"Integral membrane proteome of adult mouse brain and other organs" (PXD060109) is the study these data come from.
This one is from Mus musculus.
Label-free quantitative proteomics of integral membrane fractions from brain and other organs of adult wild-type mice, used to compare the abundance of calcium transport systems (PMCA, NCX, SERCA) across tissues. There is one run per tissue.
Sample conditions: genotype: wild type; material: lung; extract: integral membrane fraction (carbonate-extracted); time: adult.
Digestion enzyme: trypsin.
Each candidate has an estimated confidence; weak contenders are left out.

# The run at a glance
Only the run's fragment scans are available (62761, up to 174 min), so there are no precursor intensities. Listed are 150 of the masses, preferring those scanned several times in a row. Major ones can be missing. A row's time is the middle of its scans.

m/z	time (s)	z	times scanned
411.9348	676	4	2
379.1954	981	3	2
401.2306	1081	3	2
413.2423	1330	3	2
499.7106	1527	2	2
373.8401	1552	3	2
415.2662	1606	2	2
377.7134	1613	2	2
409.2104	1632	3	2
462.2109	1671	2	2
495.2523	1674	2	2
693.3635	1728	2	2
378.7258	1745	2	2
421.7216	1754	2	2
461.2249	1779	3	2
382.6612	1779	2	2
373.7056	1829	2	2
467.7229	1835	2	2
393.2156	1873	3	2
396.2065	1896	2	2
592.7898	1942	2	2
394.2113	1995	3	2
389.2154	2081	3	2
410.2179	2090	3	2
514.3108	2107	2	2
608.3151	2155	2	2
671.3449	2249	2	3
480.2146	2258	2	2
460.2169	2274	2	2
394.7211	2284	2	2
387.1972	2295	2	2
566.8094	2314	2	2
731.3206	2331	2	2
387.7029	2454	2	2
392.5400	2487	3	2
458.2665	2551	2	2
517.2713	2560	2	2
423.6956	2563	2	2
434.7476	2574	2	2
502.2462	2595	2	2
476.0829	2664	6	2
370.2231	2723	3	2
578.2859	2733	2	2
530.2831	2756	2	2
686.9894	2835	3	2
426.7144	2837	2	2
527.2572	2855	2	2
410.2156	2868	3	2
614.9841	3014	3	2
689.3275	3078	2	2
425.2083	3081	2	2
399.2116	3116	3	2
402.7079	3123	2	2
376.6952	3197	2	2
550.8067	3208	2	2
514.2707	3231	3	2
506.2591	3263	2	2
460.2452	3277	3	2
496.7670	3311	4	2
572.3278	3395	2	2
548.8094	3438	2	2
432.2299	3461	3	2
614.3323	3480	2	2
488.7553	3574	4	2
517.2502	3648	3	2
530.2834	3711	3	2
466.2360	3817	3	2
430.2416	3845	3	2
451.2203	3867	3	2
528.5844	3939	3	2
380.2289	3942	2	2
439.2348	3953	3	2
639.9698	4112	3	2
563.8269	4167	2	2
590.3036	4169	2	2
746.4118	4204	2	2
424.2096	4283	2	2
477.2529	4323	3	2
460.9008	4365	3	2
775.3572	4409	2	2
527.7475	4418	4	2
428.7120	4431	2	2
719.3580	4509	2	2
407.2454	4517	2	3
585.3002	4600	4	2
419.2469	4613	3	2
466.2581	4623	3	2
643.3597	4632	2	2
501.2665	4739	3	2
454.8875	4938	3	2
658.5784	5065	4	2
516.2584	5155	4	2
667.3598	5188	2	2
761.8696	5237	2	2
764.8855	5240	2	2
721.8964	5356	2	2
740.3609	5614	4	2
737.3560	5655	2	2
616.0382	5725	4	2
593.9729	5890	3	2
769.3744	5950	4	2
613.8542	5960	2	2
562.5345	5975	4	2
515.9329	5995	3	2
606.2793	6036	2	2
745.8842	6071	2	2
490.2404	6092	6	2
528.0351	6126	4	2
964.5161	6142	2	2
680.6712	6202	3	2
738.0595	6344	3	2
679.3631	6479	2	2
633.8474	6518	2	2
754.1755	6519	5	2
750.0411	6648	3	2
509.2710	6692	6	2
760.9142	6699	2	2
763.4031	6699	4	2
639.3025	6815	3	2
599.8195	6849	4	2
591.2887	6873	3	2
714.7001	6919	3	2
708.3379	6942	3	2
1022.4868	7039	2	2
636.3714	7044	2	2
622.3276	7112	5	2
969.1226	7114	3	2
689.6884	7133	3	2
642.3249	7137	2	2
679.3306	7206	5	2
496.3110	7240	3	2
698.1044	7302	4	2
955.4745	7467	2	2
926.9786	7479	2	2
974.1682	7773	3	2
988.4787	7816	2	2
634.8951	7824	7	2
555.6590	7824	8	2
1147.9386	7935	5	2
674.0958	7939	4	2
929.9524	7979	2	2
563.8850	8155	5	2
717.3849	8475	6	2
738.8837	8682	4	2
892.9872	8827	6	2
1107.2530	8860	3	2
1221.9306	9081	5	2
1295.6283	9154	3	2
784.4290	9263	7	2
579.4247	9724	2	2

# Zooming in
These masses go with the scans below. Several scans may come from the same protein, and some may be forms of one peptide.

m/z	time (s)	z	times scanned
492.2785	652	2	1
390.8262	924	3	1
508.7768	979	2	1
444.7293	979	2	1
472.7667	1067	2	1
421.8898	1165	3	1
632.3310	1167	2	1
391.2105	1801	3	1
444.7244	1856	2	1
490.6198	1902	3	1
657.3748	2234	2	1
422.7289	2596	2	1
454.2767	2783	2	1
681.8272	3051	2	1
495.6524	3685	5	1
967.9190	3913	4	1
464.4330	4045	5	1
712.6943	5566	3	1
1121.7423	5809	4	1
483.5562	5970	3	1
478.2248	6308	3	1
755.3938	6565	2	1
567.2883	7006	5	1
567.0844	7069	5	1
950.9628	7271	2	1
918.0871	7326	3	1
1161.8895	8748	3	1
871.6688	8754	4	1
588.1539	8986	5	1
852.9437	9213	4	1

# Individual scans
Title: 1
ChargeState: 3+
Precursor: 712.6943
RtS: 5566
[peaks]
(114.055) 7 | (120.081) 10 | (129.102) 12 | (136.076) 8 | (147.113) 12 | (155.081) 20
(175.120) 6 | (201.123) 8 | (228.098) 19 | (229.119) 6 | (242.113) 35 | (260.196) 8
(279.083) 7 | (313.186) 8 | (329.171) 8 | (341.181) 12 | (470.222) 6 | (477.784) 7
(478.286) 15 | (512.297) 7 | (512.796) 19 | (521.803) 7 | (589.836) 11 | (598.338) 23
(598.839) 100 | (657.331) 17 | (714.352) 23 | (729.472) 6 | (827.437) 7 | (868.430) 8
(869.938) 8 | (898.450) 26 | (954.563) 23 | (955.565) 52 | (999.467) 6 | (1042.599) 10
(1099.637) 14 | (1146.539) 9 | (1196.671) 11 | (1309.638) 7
Interpretation: (+42.01)-ANLGSEAEREPLLGPGSPGSR
Estimated confidence: 90%
From: Major facilitator superfamily domain-containing protein 8 (Mfsd8, Q8BH31)
Interpreted peaks:
- 114.055: b_1
- 175.120: y_1
- 228.098: b_2
- 242.113: internal-PGS
- 313.186: a_3
- 329.171: y_7++
- 341.181: b_3
- 657.331: y_7
- 714.352: y_8
- 827.437: y_9
- 869.938: y_17++
- 898.450: y_18++
- 1309.638: b_12

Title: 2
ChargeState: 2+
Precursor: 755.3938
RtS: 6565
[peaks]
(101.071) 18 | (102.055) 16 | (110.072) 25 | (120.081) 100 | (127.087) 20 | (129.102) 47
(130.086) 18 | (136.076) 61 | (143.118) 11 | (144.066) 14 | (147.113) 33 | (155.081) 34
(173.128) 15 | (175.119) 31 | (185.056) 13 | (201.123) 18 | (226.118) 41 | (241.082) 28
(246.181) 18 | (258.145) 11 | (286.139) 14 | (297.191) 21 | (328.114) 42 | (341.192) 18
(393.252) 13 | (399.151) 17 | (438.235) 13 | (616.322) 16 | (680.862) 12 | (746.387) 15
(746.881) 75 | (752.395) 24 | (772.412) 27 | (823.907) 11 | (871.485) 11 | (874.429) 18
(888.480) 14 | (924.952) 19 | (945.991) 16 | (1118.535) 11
Interpretation: RFEEALQSIFNR
Estimated confidence: 90%
From: Unconventional myosin-Id (Myo1d, Q5SYD0)
Interpreted peaks:
- 101.071: Imm-Q
- 102.055: Imm-E
- 120.081: Imm-F
- 175.119: y_1
- 746.387: b_6
- 746.881: precursor-NH3++
- 874.429: b_7

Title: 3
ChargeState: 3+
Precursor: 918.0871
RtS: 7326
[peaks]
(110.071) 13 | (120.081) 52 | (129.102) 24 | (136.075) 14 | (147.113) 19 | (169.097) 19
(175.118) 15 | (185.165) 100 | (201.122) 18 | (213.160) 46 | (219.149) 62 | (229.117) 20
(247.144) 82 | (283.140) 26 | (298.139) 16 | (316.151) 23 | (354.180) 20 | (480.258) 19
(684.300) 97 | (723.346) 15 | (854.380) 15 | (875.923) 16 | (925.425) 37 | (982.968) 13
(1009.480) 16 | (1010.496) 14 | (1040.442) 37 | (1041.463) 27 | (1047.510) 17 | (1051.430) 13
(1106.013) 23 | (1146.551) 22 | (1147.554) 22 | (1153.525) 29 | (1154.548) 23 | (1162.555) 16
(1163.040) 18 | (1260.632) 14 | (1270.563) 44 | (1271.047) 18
Interpretation: VLSDDEEDVDFDIIHN(+0.98)ANDTFTVK
Estimated confidence: 45%
Alternative assignments: VLSDDEEDVDFDIIHNAN(+0.98)DTFTVK (40%)
Same sequence; the site is what is uncertain.
From: Filamin-B (Flnb, Q80X90)
Interpreted peaks under the best match:
- 110.071: Imm-H
- 120.081: Imm-F
- 129.102: y_1-H2O
- 147.113: y_1
- 185.165: a_2
- 213.160: b_2
- 298.139: internal-LSD-H2O
- 316.151: internal-LSD
- 875.923: y_15++
- 982.968: y_17++
- 1010.496: y_9
- 1047.510: y_18++
- 1147.554: y_10
- 1260.632: y_11
- 1270.563: y_22++

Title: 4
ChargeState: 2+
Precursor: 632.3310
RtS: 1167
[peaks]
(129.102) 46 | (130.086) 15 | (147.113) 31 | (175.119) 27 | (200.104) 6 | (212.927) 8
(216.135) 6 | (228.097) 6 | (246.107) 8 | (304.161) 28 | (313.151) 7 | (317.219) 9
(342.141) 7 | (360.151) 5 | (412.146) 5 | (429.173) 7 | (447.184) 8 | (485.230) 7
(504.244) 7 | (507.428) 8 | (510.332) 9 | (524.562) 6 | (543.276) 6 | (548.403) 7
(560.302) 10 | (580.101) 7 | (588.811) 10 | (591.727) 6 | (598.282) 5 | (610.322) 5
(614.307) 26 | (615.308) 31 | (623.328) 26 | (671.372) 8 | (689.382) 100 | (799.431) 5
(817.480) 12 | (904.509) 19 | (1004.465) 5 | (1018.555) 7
Interpretation: SGTNSKPSSTGLK
Estimated confidence: 99%
From: Ras-related protein Rab-13 (Rab13, Q9DD03)
Interpreted peaks:
- 129.102: y_1-H2O
- 130.086: y_1-NH3
- 147.113: y_1
- 216.135: internal-SK
- 228.097: b_3-H2O
- 246.107: b_3
- 317.219: y_3
- 342.141: b_4-H2O
- 360.151: b_4
- 429.173: b_5-H2O
- 447.184: b_5
- 543.276: internal-PSSTGL
- 560.302: y_11++
- 588.811: y_12++
- 623.328: precursor-H2O++
- 671.372: y_7-H2O
- 689.382: y_7
- 817.480: y_8
- 904.509: y_9
- 1004.465: b_11
- 1018.555: y_10

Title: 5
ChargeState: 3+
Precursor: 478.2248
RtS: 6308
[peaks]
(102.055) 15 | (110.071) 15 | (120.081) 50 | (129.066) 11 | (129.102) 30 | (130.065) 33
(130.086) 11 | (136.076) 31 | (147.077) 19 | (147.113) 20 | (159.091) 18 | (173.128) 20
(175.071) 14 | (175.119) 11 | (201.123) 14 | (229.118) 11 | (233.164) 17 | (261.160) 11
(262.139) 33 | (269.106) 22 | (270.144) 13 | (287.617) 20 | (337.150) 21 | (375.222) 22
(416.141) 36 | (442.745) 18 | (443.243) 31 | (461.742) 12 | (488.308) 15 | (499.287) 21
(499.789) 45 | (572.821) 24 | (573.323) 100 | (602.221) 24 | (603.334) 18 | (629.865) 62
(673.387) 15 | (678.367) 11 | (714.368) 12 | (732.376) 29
Interpretation: MHM(+15.99)WVEDLLDK
Estimated confidence: 98%
From: Prenylcysteine oxidase 1 (Pcyox1, Q9CQF9)
Interpreted peaks:
- 102.055: Imm-E
- 110.071: Imm-H
- 129.102: y_1-H2O
- 130.086: y_1-NH3
- 147.113: y_1
- 159.091: Imm-W
- 262.139: y_2
- 269.106: b_2
- 375.222: y_3
- 416.141: b_3
- 488.308: y_4
- 602.221: b_4
- 603.334: y_5
- 714.368: y_6-H2O
- 732.376: y_6

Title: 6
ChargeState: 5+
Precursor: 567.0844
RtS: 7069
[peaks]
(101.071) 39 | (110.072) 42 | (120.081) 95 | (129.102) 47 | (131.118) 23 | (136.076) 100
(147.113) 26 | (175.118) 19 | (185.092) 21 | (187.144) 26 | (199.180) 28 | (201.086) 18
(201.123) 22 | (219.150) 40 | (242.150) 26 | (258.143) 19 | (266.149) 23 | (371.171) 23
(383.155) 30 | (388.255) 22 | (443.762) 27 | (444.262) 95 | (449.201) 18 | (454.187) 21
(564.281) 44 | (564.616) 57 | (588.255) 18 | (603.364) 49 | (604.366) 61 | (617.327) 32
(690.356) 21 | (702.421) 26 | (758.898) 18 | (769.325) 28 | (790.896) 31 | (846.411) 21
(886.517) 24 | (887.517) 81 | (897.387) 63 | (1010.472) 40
Interpretation: SFHSFYQLLQGGSEQM(+15.99)LHSLHLQK
Estimated confidence: 90%
From: Unconventional myosin-Id (Myo1d, Q5SYD0)
Interpreted peaks:
- 101.071: Imm-Q
- 110.072: Imm-H
- 120.081: Imm-F
- 129.102: y_1-H2O
- 136.076: Imm-Y
- 147.113: y_1
- 258.143: y_2-NH3
- 388.255: y_3
- 449.201: b_7++
- 588.255: b_5-H2O
- 617.327: y_10-NH3++
- 690.356: y_11++
- 758.898: y_14-CH4SO++
- 769.325: b_6
- 790.896: y_14++
- 897.387: b_7
- 1010.472: b_8

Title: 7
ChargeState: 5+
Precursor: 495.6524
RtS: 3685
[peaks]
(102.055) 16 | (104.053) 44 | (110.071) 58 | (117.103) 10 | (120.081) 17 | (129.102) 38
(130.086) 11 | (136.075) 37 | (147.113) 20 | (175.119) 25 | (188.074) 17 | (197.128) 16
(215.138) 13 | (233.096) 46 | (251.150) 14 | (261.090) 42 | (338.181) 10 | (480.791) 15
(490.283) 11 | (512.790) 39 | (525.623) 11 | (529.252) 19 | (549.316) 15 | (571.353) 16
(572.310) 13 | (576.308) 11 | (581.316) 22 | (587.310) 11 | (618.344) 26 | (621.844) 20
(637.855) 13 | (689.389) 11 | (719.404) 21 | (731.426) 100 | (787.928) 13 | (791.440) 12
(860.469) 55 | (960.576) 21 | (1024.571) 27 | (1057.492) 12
Interpretation: VQGHDYEAGGSVIHPLNLHM(+15.99)KR
Estimated confidence: 90%
From: Prenylcysteine oxidase 1 (Pcyox1, Q9CQF9)
Interpreted peaks:
- 102.055: Imm-E
- 104.053: Imm-M
- 110.071: Imm-H
- 136.075: Imm-Y
- 175.119: y_1
- 480.791: y_8-CH4SO++
- 512.790: y_8++
- 525.623: y_14+++
- 549.316: y_9-CH4SO++
- 581.316: y_9++
- 587.310: y_4
- 637.855: y_10++
- 787.928: y_14++
- 960.576: y_8-CH4SO
- 1024.571: y_8

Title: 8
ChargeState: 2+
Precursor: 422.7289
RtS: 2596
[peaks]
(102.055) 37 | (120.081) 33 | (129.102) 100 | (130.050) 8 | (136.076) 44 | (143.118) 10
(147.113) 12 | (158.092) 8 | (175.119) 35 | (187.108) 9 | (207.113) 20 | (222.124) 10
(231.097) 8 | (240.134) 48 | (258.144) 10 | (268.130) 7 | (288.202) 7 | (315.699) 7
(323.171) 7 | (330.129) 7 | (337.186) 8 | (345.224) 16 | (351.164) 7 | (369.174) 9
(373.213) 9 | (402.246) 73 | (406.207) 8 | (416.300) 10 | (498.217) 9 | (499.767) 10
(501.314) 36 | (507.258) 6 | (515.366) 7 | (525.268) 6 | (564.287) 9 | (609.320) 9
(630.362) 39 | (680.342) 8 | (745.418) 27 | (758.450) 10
Interpretation: none found
Some peaks fit a peptide that may have been co-isolated: EKPSTEEEKEVGGLR (4+, m/z 422.72): y_1 175.119, b_2 258.144, y_2 288.202, y_3 345.224, y_4 402.246, y_5 501.314, y_6 630.362, y_7 758.450

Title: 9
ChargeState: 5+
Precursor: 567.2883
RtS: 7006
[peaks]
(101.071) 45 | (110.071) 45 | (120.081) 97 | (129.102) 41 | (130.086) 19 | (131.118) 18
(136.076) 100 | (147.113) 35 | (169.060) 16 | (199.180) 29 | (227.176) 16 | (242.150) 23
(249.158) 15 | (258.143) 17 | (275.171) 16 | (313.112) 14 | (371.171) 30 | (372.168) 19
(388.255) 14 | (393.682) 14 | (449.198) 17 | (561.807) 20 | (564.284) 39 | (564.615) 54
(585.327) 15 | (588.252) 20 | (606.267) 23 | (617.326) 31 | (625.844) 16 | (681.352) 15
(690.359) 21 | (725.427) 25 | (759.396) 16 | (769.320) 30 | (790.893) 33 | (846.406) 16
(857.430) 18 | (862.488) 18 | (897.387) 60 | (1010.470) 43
Interpretation: SFHSFYQLLQGGSEQM(+15.99)LHSLHLQK isolated at M+1
Estimated confidence: 90%
From: Unconventional myosin-Id (Myo1d, Q5SYD0)
Interpreted peaks:
- 101.071: Imm-Q
- 110.071: Imm-H
- 120.081: Imm-F
- 129.102: y_1-H2O
- 130.086: y_1-NH3
- 136.076: Imm-Y
- 147.113: y_1
- 199.180: internal-LL-CO
- 227.176: internal-LL
- 242.150: internal-QL
- 258.143: y_2-NH3
- 275.171: y_2
- 372.168: b_3
- 388.255: y_3
- 449.198: b_7++
- 561.807: y_9++
- 588.252: b_5-H2O
- 606.267: b_5
- 617.326: y_10-NH3++
- 625.844: y_10++
- 681.352: y_11-H2O++
- 690.359: y_11++
- 725.427: y_6
- 769.320: b_6
- 790.893: y_14++
- 862.488: y_7
- 897.387: b_7
- 1010.470: b_8

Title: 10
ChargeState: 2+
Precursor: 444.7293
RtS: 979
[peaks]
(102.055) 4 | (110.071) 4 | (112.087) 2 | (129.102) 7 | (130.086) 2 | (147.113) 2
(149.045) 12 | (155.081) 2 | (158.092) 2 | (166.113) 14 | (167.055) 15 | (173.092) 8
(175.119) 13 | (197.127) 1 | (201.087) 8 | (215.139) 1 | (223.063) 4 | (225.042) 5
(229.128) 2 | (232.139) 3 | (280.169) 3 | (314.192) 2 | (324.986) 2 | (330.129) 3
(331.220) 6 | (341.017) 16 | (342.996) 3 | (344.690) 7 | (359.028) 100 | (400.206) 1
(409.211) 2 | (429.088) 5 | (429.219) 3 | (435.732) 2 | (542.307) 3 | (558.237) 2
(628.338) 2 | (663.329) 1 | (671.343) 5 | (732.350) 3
Interpretation: AEELDRR
Estimated confidence: 98%
From: Secretory carrier-associated membrane protein 3 (Scamp3, O35609)
Interpreted peaks:
- 102.055: Imm-E
- 112.087: Imm-R-NH3
- 158.092: y_1-NH3
- 173.092: a_2
- 175.119: y_1
- 201.087: b_2
- 280.169: y_4++
- 314.192: y_2-NH3
- 330.129: b_3
- 331.220: y_2
- 344.690: y_5++
- 400.206: y_6-H2O++
- 409.211: y_6++
- 429.219: y_3-NH3
- 542.307: y_4-NH3
- 558.237: b_5
- 671.343: y_5-NH3

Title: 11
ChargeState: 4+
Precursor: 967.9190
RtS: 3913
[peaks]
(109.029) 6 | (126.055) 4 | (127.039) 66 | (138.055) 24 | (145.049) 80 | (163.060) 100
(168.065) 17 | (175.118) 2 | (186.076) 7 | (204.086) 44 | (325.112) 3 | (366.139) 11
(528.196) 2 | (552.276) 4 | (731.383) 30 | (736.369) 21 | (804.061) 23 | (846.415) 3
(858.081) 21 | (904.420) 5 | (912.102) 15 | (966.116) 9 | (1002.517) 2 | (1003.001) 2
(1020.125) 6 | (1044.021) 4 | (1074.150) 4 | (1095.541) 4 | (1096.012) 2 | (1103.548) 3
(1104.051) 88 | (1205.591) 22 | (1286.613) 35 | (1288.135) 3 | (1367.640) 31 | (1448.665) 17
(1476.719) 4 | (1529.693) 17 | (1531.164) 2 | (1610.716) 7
Interpretation: IRIN(+1864.63)TTSDEKDPTNPFR
Estimated confidence: 90%
From: Disintegrin and metalloproteinase domain-containing protein 10 (Adam10, O35598)
Interpreted peaks:
- 138.055: oxonium HexNAc fragment
- 168.065: oxonium HexNAc-2H2O
- 175.118: y_1
- 186.076: oxonium HexNAc-H2O
- 204.086: oxonium HexNAc
- 366.139: oxonium HexHexNAc
- 528.196: oxonium Hex2HexNAc
- 552.276: y_9++
- 731.383: y_6
- 736.369: b_13++
- 804.061: Y2+++
- 846.415: y_7
- 858.081: Y3+++
- 912.102: Y4+++
- 966.116: Y5+++
- 1002.517: Y0++
- 1103.548: y_9
- 1104.051: Y1++
- 1205.591: Y2++
- 1286.613: Y3++
- 1367.640: Y4++
- 1448.665: Y5++

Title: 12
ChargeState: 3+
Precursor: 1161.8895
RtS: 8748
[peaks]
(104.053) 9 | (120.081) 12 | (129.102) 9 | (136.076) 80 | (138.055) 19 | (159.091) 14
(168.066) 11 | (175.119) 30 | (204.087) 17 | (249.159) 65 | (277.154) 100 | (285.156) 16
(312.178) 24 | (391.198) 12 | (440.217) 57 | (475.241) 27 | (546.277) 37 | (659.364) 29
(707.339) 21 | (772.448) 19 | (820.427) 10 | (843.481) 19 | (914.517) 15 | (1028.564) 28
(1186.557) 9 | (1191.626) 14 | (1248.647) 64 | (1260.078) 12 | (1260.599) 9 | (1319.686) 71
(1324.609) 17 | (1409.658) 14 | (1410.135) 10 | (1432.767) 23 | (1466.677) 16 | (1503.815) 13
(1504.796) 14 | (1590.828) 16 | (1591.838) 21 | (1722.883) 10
Interpretation: LYYLNGIEFAASC(+57.02)MEMSAIAGYNAALLAYHR
Estimated confidence: 99%
From: Prenylcysteine oxidase 1 (Pcyox1, Q9CQF9)
Interpreted peaks:
- 104.053: Imm-M
- 120.081: Imm-F
- 136.076: Imm-Y
- 175.119: y_1
- 249.159: a_2
- 277.154: b_2
- 285.156: internal-LNG
- 312.178: y_2
- 391.198: internal-YLN
- 440.217: b_3
- 475.241: y_3
- 546.277: y_4
- 659.364: y_5
- 707.339: b_6-NH3
- 772.448: y_6
- 820.427: b_7-NH3
- 843.481: y_7
- 914.517: y_8
- 1028.564: y_9
- 1191.626: y_10
- 1248.647: y_11
- 1319.686: y_12
- 1432.767: y_13
- 1503.815: y_14
- 1590.828: y_15
- 1591.838: y_15 13C

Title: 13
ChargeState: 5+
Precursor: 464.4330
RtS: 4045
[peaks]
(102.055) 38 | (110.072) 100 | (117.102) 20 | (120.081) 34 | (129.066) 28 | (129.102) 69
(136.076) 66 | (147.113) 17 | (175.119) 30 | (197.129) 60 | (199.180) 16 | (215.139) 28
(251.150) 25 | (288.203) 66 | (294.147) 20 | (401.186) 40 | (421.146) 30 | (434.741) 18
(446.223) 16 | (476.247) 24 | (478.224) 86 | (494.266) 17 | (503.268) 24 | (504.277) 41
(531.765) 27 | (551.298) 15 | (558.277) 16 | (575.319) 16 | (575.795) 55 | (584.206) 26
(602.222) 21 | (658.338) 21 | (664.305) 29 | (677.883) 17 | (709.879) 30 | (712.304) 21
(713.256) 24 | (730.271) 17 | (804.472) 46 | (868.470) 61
Compared with scan 7, this peptide measures about 156.10 Da lighter. Moved by the same mass, divided by the ion's charge: scan 7's y_8 to 868.470 (y_7 here), y_8++ to 434.741 (y_7++ here), y_9++ to 503.268 (y_8++ here), y_14++ to 709.879 (y_13++ here).
Interpretation: VQGHDYEAGGSVIHPLNLHM(+15.99)K
Estimated confidence: 90%
From: Prenylcysteine oxidase 1 (Pcyox1, Q9CQF9)
Interpreted peaks:
- 102.055: Imm-E
- 110.072: Imm-H
- 129.102: y_1-H2O
- 136.076: Imm-Y
- 147.113: y_1
- 294.147: y_2
- 434.741: y_7++
- 503.268: y_8++
- 551.298: y_9-NH3++
- 658.338: y_5
- 677.883: y_13-CH4SO++
- 709.879: y_13++
- 804.472: y_7-CH4SO
- 868.470: y_7

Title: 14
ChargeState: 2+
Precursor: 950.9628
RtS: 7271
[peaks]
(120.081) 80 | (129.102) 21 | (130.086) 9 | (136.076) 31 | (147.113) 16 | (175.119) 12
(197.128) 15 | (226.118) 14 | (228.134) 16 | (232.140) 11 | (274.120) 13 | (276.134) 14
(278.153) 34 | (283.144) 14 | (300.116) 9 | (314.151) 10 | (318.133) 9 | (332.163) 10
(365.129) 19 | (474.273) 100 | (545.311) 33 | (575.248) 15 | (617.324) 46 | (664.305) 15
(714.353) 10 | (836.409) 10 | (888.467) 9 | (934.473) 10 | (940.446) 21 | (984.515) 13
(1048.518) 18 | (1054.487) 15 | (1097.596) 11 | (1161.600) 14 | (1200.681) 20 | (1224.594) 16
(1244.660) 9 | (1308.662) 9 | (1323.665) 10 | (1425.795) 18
Interpretation: AGFSETFLNEM(+15.99)IAPVMK
Estimated confidence: 99%
From: Prenylcysteine oxidase 1 (Pcyox1, Q9CQF9)
Interpreted peaks:
- 120.081: Imm-F
- 129.102: y_1-H2O
- 130.086: y_1-NH3
- 147.113: y_1
- 197.128: internal-PV
- 228.134: internal-LN
- 276.134: b_3
- 278.153: y_2
- 332.163: internal-M(+15.99)IA
- 474.273: y_4
- 545.311: y_5
- 575.248: b_6-H2O
- 934.473: y_8
- 984.515: y_9-CH4SO
- 1048.518: y_9
- 1097.596: y_10-CH4SO
- 1161.600: y_10
- 1308.662: y_11

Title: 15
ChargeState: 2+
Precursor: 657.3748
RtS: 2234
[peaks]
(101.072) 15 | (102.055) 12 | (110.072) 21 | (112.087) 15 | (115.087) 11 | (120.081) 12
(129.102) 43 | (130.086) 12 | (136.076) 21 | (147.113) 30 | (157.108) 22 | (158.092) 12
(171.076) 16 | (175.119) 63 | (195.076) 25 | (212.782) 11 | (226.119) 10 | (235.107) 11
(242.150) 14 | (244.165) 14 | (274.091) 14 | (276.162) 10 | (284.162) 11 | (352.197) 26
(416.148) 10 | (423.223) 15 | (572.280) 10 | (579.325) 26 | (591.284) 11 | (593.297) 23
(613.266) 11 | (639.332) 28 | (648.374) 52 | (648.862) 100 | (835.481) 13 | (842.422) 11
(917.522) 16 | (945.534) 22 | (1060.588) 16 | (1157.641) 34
Interpretation: RPPQPIQQPPR
Estimated confidence: 99%
From: Disintegrin and metalloproteinase domain-containing protein 10 (Adam10, O35598)
Interpreted peaks:
- 101.072: Imm-Q
- 112.087: Imm-R-NH3
- 157.108: y_1-H2O
- 158.092: y_1-NH3
- 175.119: y_1
- 226.119: internal-PQ
- 242.150: internal-IQ
- 352.197: y_3-NH3
- 579.325: y_10++
- 648.374: precursor-H2O++
- 648.862: precursor-NH3++
- 835.481: y_7
- 945.534: b_8
- 1060.588: y_9
- 1157.641: y_10

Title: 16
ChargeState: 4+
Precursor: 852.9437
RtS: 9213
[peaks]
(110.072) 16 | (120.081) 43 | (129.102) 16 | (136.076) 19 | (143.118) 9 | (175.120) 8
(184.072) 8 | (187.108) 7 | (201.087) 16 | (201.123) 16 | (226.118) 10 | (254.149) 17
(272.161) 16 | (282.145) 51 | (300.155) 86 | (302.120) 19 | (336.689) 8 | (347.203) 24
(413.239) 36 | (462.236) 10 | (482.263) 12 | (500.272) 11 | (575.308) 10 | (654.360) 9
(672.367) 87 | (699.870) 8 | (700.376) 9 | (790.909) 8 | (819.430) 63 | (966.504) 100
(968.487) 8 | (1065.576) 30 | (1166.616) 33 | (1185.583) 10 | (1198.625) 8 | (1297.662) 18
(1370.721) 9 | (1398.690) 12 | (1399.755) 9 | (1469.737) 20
Interpretation: (+42.01)-ASVLSYESLVHAVAGAVGSVTAMTVFFPLDTAR
Estimated confidence: 99%
From: Peroxisomal membrane protein PMP34 (Slc25a17, O70579)
Interpreted peaks:
- 110.072: Imm-H
- 120.081: Imm-F
- 136.076: Imm-Y
- 175.120: y_1
- 187.108: internal-SV
- 201.087: b_2
- 201.123: internal-LS
- 272.161: a_3
- 282.145: b_3-H2O
- 300.155: b_3
- 336.689: y_6++
- 347.203: y_3
- 413.239: b_4
- 462.236: y_4
- 482.263: b_5-H2O
- 500.272: b_5
- 575.308: y_5
- 654.360: y_6-H2O
- 672.367: y_6
- 699.870: b_13++
- 700.376: b_13++ 13C
- 819.430: y_7
- 966.504: y_8
- 1065.576: y_9
- 1166.616: y_10
- 1297.662: y_11
- 1469.737: b_14

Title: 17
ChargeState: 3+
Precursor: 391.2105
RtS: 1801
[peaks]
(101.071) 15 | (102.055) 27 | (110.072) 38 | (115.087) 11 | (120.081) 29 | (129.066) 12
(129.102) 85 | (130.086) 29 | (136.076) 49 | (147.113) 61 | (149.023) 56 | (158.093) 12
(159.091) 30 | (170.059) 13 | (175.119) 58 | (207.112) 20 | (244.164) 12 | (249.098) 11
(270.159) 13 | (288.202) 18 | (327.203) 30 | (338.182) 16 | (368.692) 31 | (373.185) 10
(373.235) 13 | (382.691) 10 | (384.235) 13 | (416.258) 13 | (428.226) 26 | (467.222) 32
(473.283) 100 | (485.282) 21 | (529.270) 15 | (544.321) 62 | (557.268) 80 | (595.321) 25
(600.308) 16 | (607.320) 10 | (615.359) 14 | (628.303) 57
Interpretation: ARAEEAAGQLR
Estimated confidence: 99%
From: Retinol dehydrogenase 14 (Rdh14, Q9ERI6)
Interpreted peaks:
- 101.071: Imm-Q
- 102.055: Imm-E
- 158.093: y_1-NH3
- 175.119: y_1
- 288.202: y_2
- 416.258: y_3
- 428.226: b_4
- 473.283: y_4
- 529.270: a_5
- 544.321: y_5
- 557.268: b_5
- 600.308: a_6
- 615.359: y_6
- 628.303: b_6

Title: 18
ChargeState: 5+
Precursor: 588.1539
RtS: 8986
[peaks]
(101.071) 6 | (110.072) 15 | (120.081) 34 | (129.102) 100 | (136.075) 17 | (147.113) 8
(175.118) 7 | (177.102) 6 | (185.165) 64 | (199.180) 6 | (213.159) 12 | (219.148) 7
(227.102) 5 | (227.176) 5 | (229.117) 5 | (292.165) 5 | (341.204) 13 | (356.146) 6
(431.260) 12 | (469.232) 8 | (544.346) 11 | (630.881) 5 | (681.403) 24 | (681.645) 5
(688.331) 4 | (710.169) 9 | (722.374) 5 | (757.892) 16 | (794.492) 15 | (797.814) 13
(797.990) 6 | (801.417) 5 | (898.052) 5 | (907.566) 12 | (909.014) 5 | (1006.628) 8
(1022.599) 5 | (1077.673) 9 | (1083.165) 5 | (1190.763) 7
Interpretation: VIGFKPEEIQTVYKILAVILHLGNLK isolated at M+1
Estimated confidence: 99%
From: Unconventional myosin-Id (Myo1d, Q5SYD0)
Interpreted peaks:
- 101.071: Imm-Q
- 110.072: Imm-H
- 120.081: Imm-F
- 129.102: y_1-H2O
- 136.075: Imm-Y
- 147.113: y_1
- 185.165: a_2
- 199.180: internal-IL-CO
- 213.159: b_2
- 227.102: internal-PE
- 227.176: internal-IL
- 292.165: internal-YK
- 341.204: y_6++
- 356.146: internal-PEE
- 431.260: y_4
- 469.232: internal-PEEI
- 544.346: y_5
- 681.403: y_6
- 794.492: y_7
- 797.814: y_21+++
- 898.052: y_16++
- 907.566: y_8
- 1006.628: y_9
- 1077.673: y_10
- 1083.165: y_19++
- 1190.763: y_11

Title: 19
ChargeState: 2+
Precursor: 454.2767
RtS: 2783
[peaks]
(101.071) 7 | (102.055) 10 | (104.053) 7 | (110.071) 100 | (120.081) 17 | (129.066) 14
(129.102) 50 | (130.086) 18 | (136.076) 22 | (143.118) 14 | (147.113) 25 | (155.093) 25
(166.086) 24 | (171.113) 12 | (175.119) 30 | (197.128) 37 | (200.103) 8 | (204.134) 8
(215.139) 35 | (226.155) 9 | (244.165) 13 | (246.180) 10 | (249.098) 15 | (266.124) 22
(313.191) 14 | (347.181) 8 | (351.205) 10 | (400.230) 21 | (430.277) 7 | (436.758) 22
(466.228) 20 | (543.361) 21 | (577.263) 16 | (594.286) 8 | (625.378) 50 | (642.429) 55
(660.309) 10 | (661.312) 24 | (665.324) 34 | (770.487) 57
Interpretation: HQVLAALR
Estimated confidence: 99%
From: Regulator of MON1-CCZ1 complex (Rmc1, Q8VC42)
Interpreted peaks:
- 101.071: Imm-Q
- 110.071: Imm-H
- 175.119: y_1
- 249.098: b_2-NH3
- 266.124: b_2
- 347.181: b_3-H2O
- 430.277: y_4
- 543.361: y_5
- 642.429: y_6
- 770.487: y_7

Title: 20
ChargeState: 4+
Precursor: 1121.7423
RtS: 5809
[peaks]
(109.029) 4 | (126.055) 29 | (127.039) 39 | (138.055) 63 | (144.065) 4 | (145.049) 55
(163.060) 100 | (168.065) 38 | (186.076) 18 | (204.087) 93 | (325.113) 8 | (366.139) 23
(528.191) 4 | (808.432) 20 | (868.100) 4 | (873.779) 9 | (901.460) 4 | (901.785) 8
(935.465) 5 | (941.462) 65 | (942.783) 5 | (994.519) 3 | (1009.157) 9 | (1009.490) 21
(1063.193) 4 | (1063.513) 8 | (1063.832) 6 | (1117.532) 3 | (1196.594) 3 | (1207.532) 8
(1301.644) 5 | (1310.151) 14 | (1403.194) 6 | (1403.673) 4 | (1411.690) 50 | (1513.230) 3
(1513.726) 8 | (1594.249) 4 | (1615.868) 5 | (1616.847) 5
Interpretation: none found

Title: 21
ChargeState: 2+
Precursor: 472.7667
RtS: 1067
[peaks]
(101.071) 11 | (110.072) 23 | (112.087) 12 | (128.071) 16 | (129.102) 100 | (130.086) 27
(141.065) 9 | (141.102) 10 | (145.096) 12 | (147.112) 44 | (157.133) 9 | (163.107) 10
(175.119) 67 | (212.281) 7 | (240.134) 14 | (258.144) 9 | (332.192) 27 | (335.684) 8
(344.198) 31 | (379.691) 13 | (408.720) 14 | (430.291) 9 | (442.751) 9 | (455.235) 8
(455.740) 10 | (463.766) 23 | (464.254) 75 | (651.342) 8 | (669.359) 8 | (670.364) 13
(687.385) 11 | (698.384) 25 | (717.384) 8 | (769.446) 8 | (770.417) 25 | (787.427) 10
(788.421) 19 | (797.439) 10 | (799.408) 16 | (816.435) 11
Interpretation: KAGELDRR
Estimated confidence: 80%
From: a variant or close relative of Secretory carrier-associated membrane protein 3 (Scamp3, O35609), if the peptide is right
Interpreted peaks:
- 112.087: Imm-R-NH3
- 175.119: y_1
- 240.134: b_3-NH3
- 335.684: y_5-H2O++
- 408.720: y_7++
- 463.766: precursor-H2O++
- 464.254: precursor-NH3++
- 670.364: y_5-H2O
- 770.417: b_7
- 799.408: y_7-NH3
- 816.435: y_7

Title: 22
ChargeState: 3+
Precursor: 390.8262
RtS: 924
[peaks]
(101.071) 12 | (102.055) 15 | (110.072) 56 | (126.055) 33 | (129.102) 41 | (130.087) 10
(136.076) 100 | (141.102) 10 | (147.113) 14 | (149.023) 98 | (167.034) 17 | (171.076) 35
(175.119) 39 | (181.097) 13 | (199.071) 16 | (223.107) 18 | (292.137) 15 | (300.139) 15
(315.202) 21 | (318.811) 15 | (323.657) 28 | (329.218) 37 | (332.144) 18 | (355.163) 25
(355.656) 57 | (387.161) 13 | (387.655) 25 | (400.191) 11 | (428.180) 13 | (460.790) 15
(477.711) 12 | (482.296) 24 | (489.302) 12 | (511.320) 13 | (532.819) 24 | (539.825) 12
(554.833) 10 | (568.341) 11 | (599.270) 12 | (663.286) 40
Interpretation: ESYQM(+15.99)GHM(+15.99)R
Estimated confidence: 80%
From: Disintegrin and metalloproteinase domain-containing protein 10 (Adam10, O35598), if the peptide is right
Interpreted peaks:
- 101.071: Imm-Q
- 102.055: a_1
- 110.072: Imm-H
- 136.076: Imm-Y
- 175.119: y_1
- 199.071: b_2-H2O
- 300.139: y_5-CH4SO++
- 332.144: y_5++
- 387.655: y_6-NH3++
- 599.270: y_5-CH4SO

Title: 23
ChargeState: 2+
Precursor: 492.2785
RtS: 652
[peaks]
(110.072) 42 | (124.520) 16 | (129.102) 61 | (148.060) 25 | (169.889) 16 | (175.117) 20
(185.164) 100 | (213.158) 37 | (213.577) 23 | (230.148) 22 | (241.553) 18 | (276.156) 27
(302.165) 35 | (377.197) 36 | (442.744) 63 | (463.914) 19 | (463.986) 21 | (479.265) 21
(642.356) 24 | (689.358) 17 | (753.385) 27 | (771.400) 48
Interpretation: VLEHTKKE
Estimated confidence: 99%
From: NIPA-like protein 3 (Nipal3, Q8BGN5)
Interpreted peaks:
- 110.072: Imm-H
- 148.060: y_1
- 185.164: a_2
- 213.158: b_2
- 230.148: internal-TK
- 276.156: y_2
- 377.197: y_6-H2O++
- 442.744: y_7++
- 479.265: b_4
- 642.356: y_5
- 753.385: y_6-H2O
- 771.400: y_6

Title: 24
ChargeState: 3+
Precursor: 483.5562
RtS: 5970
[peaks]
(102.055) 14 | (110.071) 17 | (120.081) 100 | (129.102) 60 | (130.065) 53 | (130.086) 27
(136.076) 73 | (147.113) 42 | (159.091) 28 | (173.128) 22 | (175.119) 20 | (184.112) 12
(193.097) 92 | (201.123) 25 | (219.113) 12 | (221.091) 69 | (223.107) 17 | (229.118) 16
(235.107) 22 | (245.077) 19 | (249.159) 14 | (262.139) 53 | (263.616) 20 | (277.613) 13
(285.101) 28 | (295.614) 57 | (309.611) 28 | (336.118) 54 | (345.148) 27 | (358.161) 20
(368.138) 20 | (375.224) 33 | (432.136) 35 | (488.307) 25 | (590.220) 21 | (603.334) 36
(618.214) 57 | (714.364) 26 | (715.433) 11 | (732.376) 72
Against scan 5, the neutral mass is about 15.99 Da heavier. The peaks in common include scan 5's y_1, y_2, y_3, y_4, y_5 and y_6. Moved by the same mass: scan 5's b_2 to 285.101, b_3 to 432.136, b_4 to 618.214.
Interpretation: M(+15.99)HM(+15.99)WVEDLLDK
Estimated confidence: 99%
From: Prenylcysteine oxidase 1 (Pcyox1, Q9CQF9)
Interpreted peaks:
- 102.055: Imm-E
- 110.071: Imm-H
- 129.102: y_1-H2O
- 130.086: y_1-NH3
- 147.113: y_1
- 159.091: Imm-W
- 262.139: y_2
- 285.101: b_2
- 309.611: b_4++
- 358.161: internal-EDL
- 368.138: b_3-CH4SO
- 375.224: y_3
- 432.136: b_3
- 488.307: y_4
- 590.220: a_4
- 603.334: y_5
- 618.214: b_4
- 714.364: y_6-H2O
- 732.376: y_6

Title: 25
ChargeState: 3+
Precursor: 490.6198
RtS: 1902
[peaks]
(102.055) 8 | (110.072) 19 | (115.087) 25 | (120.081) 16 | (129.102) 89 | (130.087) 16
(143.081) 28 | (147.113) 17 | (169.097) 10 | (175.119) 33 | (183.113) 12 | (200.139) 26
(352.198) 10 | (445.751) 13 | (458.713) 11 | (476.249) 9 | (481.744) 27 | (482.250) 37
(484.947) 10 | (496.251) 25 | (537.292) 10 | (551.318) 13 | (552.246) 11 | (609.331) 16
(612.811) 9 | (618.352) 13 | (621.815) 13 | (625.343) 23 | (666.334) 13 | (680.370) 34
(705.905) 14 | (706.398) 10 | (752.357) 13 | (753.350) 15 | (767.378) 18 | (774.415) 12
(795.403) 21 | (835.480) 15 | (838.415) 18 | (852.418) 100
Interpretation: RRPPQPIQQPPR
Estimated confidence: 90%
From: Disintegrin and metalloproteinase domain-containing protein 10 (Adam10, O35598)
Interpreted peaks:
- 175.119: y_1
- 352.198: y_3-NH3
- 484.947: precursor-NH3+++
- 551.318: b_9++
- 618.352: b_5-NH3
- 625.343: y_5
- 835.480: y_7
Probably mixed in: KGDAISYAR (2+, m/z 490.76): y_4 496.251, y_5 609.331, y_6 680.370, y_7 795.403, y_8 852.418

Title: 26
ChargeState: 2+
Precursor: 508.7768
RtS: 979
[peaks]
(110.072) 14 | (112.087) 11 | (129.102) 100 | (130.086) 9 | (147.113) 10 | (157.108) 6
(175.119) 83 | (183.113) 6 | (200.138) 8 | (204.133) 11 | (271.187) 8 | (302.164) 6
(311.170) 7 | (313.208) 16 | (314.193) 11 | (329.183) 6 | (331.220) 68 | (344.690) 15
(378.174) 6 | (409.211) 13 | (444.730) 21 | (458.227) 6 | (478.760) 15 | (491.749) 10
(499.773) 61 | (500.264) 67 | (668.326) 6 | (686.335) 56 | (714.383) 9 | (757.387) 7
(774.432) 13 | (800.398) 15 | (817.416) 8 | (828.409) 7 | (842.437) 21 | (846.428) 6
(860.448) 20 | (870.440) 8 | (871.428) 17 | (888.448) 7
Relative to scan 10, this peptide measures about 128.09 Da heavier. Shared peaks include scan 10's y_1, y_2, y_5++ and y_6++. Shifted by that mass: that scan's b_2 to 329.183 (b_3 here), b_3 to 458.227 (b_4 here), b_5 to 686.335 (b_6 here).
Interpretation: KAEELDRR
Estimated confidence: 99%
From: Secretory carrier-associated membrane protein 3 (Scamp3, O35609)
Interpreted peaks:
- 112.087: Imm-R-NH3
- 157.108: y_1-H2O
- 175.119: y_1
- 183.113: b_2-NH3
- 200.138: b_2
- 311.170: b_3-H2O
- 313.208: y_2-H2O
- 314.193: y_2-NH3
- 329.183: b_3
- 331.220: y_2
- 344.690: y_5++
- 409.211: y_6++
- 444.730: y_7++
- 458.227: b_4
- 499.773: precursor-H2O++
- 500.264: precursor-NH3++
- 668.326: b_6-H2O
- 686.335: b_6
- 817.416: y_6
- 842.437: b_7
- 870.440: y_7-H2O
- 871.428: y_7-NH3
- 888.448: y_7

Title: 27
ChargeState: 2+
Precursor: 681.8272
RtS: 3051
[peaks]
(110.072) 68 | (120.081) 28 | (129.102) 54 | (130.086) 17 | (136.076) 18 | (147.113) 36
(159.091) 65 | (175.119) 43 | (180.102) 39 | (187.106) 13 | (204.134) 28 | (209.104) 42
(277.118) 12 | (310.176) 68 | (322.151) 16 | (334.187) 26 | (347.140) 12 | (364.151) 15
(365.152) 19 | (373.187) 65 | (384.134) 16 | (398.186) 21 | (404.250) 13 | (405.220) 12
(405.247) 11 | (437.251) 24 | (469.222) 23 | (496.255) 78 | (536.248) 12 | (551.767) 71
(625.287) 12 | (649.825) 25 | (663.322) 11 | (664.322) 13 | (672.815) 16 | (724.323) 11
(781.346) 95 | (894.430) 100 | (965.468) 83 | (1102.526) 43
Interpretation: LM(+15.99)HAIGGDDYVR
Estimated confidence: 99%
From: Prenylcysteine oxidase 1 (Pcyox1, Q9CQF9)
Interpreted peaks:
- 110.072: Imm-H
- 136.076: Imm-Y
- 175.119: y_1
- 209.104: internal-HA
- 334.187: b_3-CH4SO
- 398.186: b_3
- 437.251: y_3
- 469.222: b_4
- 551.767: y_10++
- 625.287: y_11++
- 649.825: precursor-CH4SO++
- 672.815: precursor-H2O++
- 724.323: y_6
- 781.346: y_7
- 894.430: y_8
- 965.468: y_9
- 1102.526: y_10

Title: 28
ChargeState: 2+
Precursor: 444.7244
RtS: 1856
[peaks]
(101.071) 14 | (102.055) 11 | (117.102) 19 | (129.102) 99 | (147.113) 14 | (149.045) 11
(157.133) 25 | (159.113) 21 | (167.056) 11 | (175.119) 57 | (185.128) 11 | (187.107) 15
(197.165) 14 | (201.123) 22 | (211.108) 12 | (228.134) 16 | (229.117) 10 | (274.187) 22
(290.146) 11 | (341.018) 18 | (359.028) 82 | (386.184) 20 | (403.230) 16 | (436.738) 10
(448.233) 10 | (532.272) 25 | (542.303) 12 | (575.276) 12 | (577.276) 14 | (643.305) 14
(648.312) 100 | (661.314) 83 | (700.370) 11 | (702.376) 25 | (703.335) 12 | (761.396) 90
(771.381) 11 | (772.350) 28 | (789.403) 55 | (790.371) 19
Interpretation: VQEEIDR
Estimated confidence: 90%
From: Cytochrome P450 2F2 (Cyp2f2, P33267) (or a close relative)
Interpreted peaks:
- 101.071: Imm-Q
- 102.055: Imm-E
- 175.119: y_1
- 211.108: b_2-NH3
- 228.134: b_2
- 290.146: y_2
- 386.184: y_6-H2O++
- 403.230: y_3
- 532.272: y_4
- 643.305: y_5-H2O
- 661.314: y_5
- 772.350: y_6-NH3

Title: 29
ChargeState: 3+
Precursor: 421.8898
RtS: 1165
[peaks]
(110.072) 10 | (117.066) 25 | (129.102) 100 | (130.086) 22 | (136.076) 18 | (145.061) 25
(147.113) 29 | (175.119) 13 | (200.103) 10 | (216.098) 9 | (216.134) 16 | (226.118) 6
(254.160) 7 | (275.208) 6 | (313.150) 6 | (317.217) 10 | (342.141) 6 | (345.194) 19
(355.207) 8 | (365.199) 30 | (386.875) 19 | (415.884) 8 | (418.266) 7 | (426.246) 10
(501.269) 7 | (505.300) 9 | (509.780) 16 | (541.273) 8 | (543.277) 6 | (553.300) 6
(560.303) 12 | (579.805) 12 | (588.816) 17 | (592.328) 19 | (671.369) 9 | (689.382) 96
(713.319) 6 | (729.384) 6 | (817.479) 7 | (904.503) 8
Same neutral mass as scan 4, at another charge and at about the same time. Recurring here: that scan's y_1, y_3, y_7, y_8, y_9, y_11++ and y_12++.
Interpretation: SGTNSKPSSTGLK
Estimated confidence: 99%
From: Ras-related protein Rab-13 (Rab13, Q9DD03)
Interpreted peaks:
- 117.066: a_2
- 129.102: y_1-H2O
- 130.086: y_1-NH3
- 145.061: b_2
- 147.113: y_1
- 216.098: internal-TN
- 216.134: internal-SK
- 317.217: y_3
- 342.141: b_4-H2O
- 345.194: y_7++
- 415.884: precursor-H2O+++
- 418.266: y_4
- 501.269: y_10-NH3++
- 505.300: y_5
- 509.780: y_10++
- 543.277: internal-PSSTGL
- 560.303: y_11++
- 579.805: y_12-H2O++
- 588.816: y_12++
- 592.328: y_6
- 671.369: y_7-H2O
- 689.382: y_7
- 817.479: y_8
- 904.503: y_9

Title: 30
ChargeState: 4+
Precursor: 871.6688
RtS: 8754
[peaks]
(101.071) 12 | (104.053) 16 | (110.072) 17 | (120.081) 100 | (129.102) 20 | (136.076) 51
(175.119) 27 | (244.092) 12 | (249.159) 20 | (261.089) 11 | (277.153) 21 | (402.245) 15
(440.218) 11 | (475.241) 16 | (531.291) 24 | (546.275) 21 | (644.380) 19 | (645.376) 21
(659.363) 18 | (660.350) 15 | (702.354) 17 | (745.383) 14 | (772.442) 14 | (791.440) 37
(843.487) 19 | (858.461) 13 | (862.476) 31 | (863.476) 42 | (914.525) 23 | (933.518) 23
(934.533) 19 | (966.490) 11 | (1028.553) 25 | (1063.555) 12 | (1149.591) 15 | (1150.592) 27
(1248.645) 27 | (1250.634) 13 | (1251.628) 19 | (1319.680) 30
The same neutral mass as scan 12, at another charge and at about the same time. The peaks in common include that scan's y_4, y_5, y_6, y_7, y_8, y_9, y_11 and y_12.
Interpretation: LYYLNGIEFAASC(+57.02)MEMSAIAGYNAALLAYHR
Estimated confidence: 90%
From: Prenylcysteine oxidase 1 (Pcyox1, Q9CQF9)
Interpreted peaks:
- 104.053: Imm-M
- 110.072: Imm-H
- 120.081: Imm-F
- 136.076: Imm-Y
- 175.119: y_1
- 249.159: a_2
- 261.089: internal-ME
- 277.153: b_2
- 440.218: b_3
- 475.241: y_3
- 546.275: y_4
- 659.363: y_5
- 660.350: y_12++
- 772.442: y_6
- 843.487: y_7
- 914.525: y_8
- 966.490: b_8
- 1028.553: y_9
- 1248.645: y_11
- 1319.680: y_12
Probably mixed in: VGVQDFVLLENFTSEAAFIENLR (3+, m/z 871.12): y_3 402.245, y_4 531.291, b_7 745.383, y_6 791.440, y_7 862.476, y_8 933.518, y_10 1149.591, y_11 1250.634

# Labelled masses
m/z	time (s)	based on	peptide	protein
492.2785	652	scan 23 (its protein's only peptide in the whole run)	VLEHTKKE	Nipal3 (rests on one peptide)
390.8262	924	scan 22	ESYQM(+15.99)GHM(+15.99)R (uncertain)	Adam10, if the peptide is right
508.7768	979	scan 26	KAEELDRR	Scamp3
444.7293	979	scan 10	AEELDRR	Scamp3
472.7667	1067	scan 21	KAGELDRR (uncertain)	a variant or close relative of Scamp3, if the peptide is right
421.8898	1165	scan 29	SGTNSKPSSTGLK	Rab13
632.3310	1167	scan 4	SGTNSKPSSTGLK	Rab13
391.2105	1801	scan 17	ARAEEAAGQLR	Rdh14
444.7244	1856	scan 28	VQEEIDR	Cyp2f2 (or a close relative)
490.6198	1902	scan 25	RRPPQPIQQPPR	Adam10
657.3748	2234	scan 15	RPPQPIQQPPR	Adam10
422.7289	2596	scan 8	unknown	-
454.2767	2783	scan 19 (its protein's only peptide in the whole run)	HQVLAALR	Rmc1 (rests on one peptide)
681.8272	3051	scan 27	LM(+15.99)HAIGGDDYVR	Pcyox1
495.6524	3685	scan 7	VQGHDYEAGGSVIHPLNLHM(+15.99)KR	Pcyox1
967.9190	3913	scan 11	IRIN(+1864.63)TTSDEKDPTNPFR	Adam10
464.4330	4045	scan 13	VQGHDYEAGGSVIHPLNLHM(+15.99)K	Pcyox1
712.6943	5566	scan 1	(+42.01)-ANLGSEAEREPLLGPGSPGSR	Mfsd8
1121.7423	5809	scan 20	unknown	-
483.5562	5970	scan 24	M(+15.99)HM(+15.99)WVEDLLDK	Pcyox1
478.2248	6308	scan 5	MHM(+15.99)WVEDLLDK	Pcyox1
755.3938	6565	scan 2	RFEEALQSIFNR	Myo1d
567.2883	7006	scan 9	SFHSFYQLLQGGSEQM(+15.99)LHSLHLQK isolated at M+1	Myo1d
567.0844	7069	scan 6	SFHSFYQLLQGGSEQM(+15.99)LHSLHLQK	Myo1d
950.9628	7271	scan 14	AGFSETFLNEM(+15.99)IAPVMK	Pcyox1
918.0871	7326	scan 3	VLSDDEEDVDFDIIHN(+0.98)ANDTFTVK (site uncertain)	Flnb
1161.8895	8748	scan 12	LYYLNGIEFAASC(+57.02)MEMSAIAGYNAALLAYHR	Pcyox1
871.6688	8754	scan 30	LYYLNGIEFAASC(+57.02)MEMSAIAGYNAALLAYHR	Pcyox1
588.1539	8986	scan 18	VIGFKPEEIQTVYKILAVILHLGNLK isolated at M+1	Myo1d
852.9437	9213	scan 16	(+42.01)-ASVLSYESLVHAVAGAVGSVTAMTVFFPLDTAR	Slc25a17

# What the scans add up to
- Scans 2, 6, 9 and 18: 3 peptides of Unconventional myosin-Id (Myo1d, Q5SYD0). These scans cover residues 200-223, 256-281 and 771-782 of its 1006 residues.
- Scans 5, 7, 12, 13, 14, 24, 27 and 30: 6 peptides of Prenylcysteine oxidase 1 (Pcyox1, Q9CQF9). These scans cover residues 80-101, 152-162, 182-193, 206-222 and 454-484 of its 505 residues.
- Scans 10 and 26: 2 peptides of Secretory carrier-associated membrane protein 3 (Scamp3, O35609). These scans cover residues 111-118 of its 349 residues. Scan 21 may belong here too.
- Scans 11, 15 and 25: 3 peptides of Disintegrin and metalloproteinase domain-containing protein 10 (Adam10, O35598). These scans cover residues 276-292 and 724-735 of its 749 residues. Scan 22 may belong here too.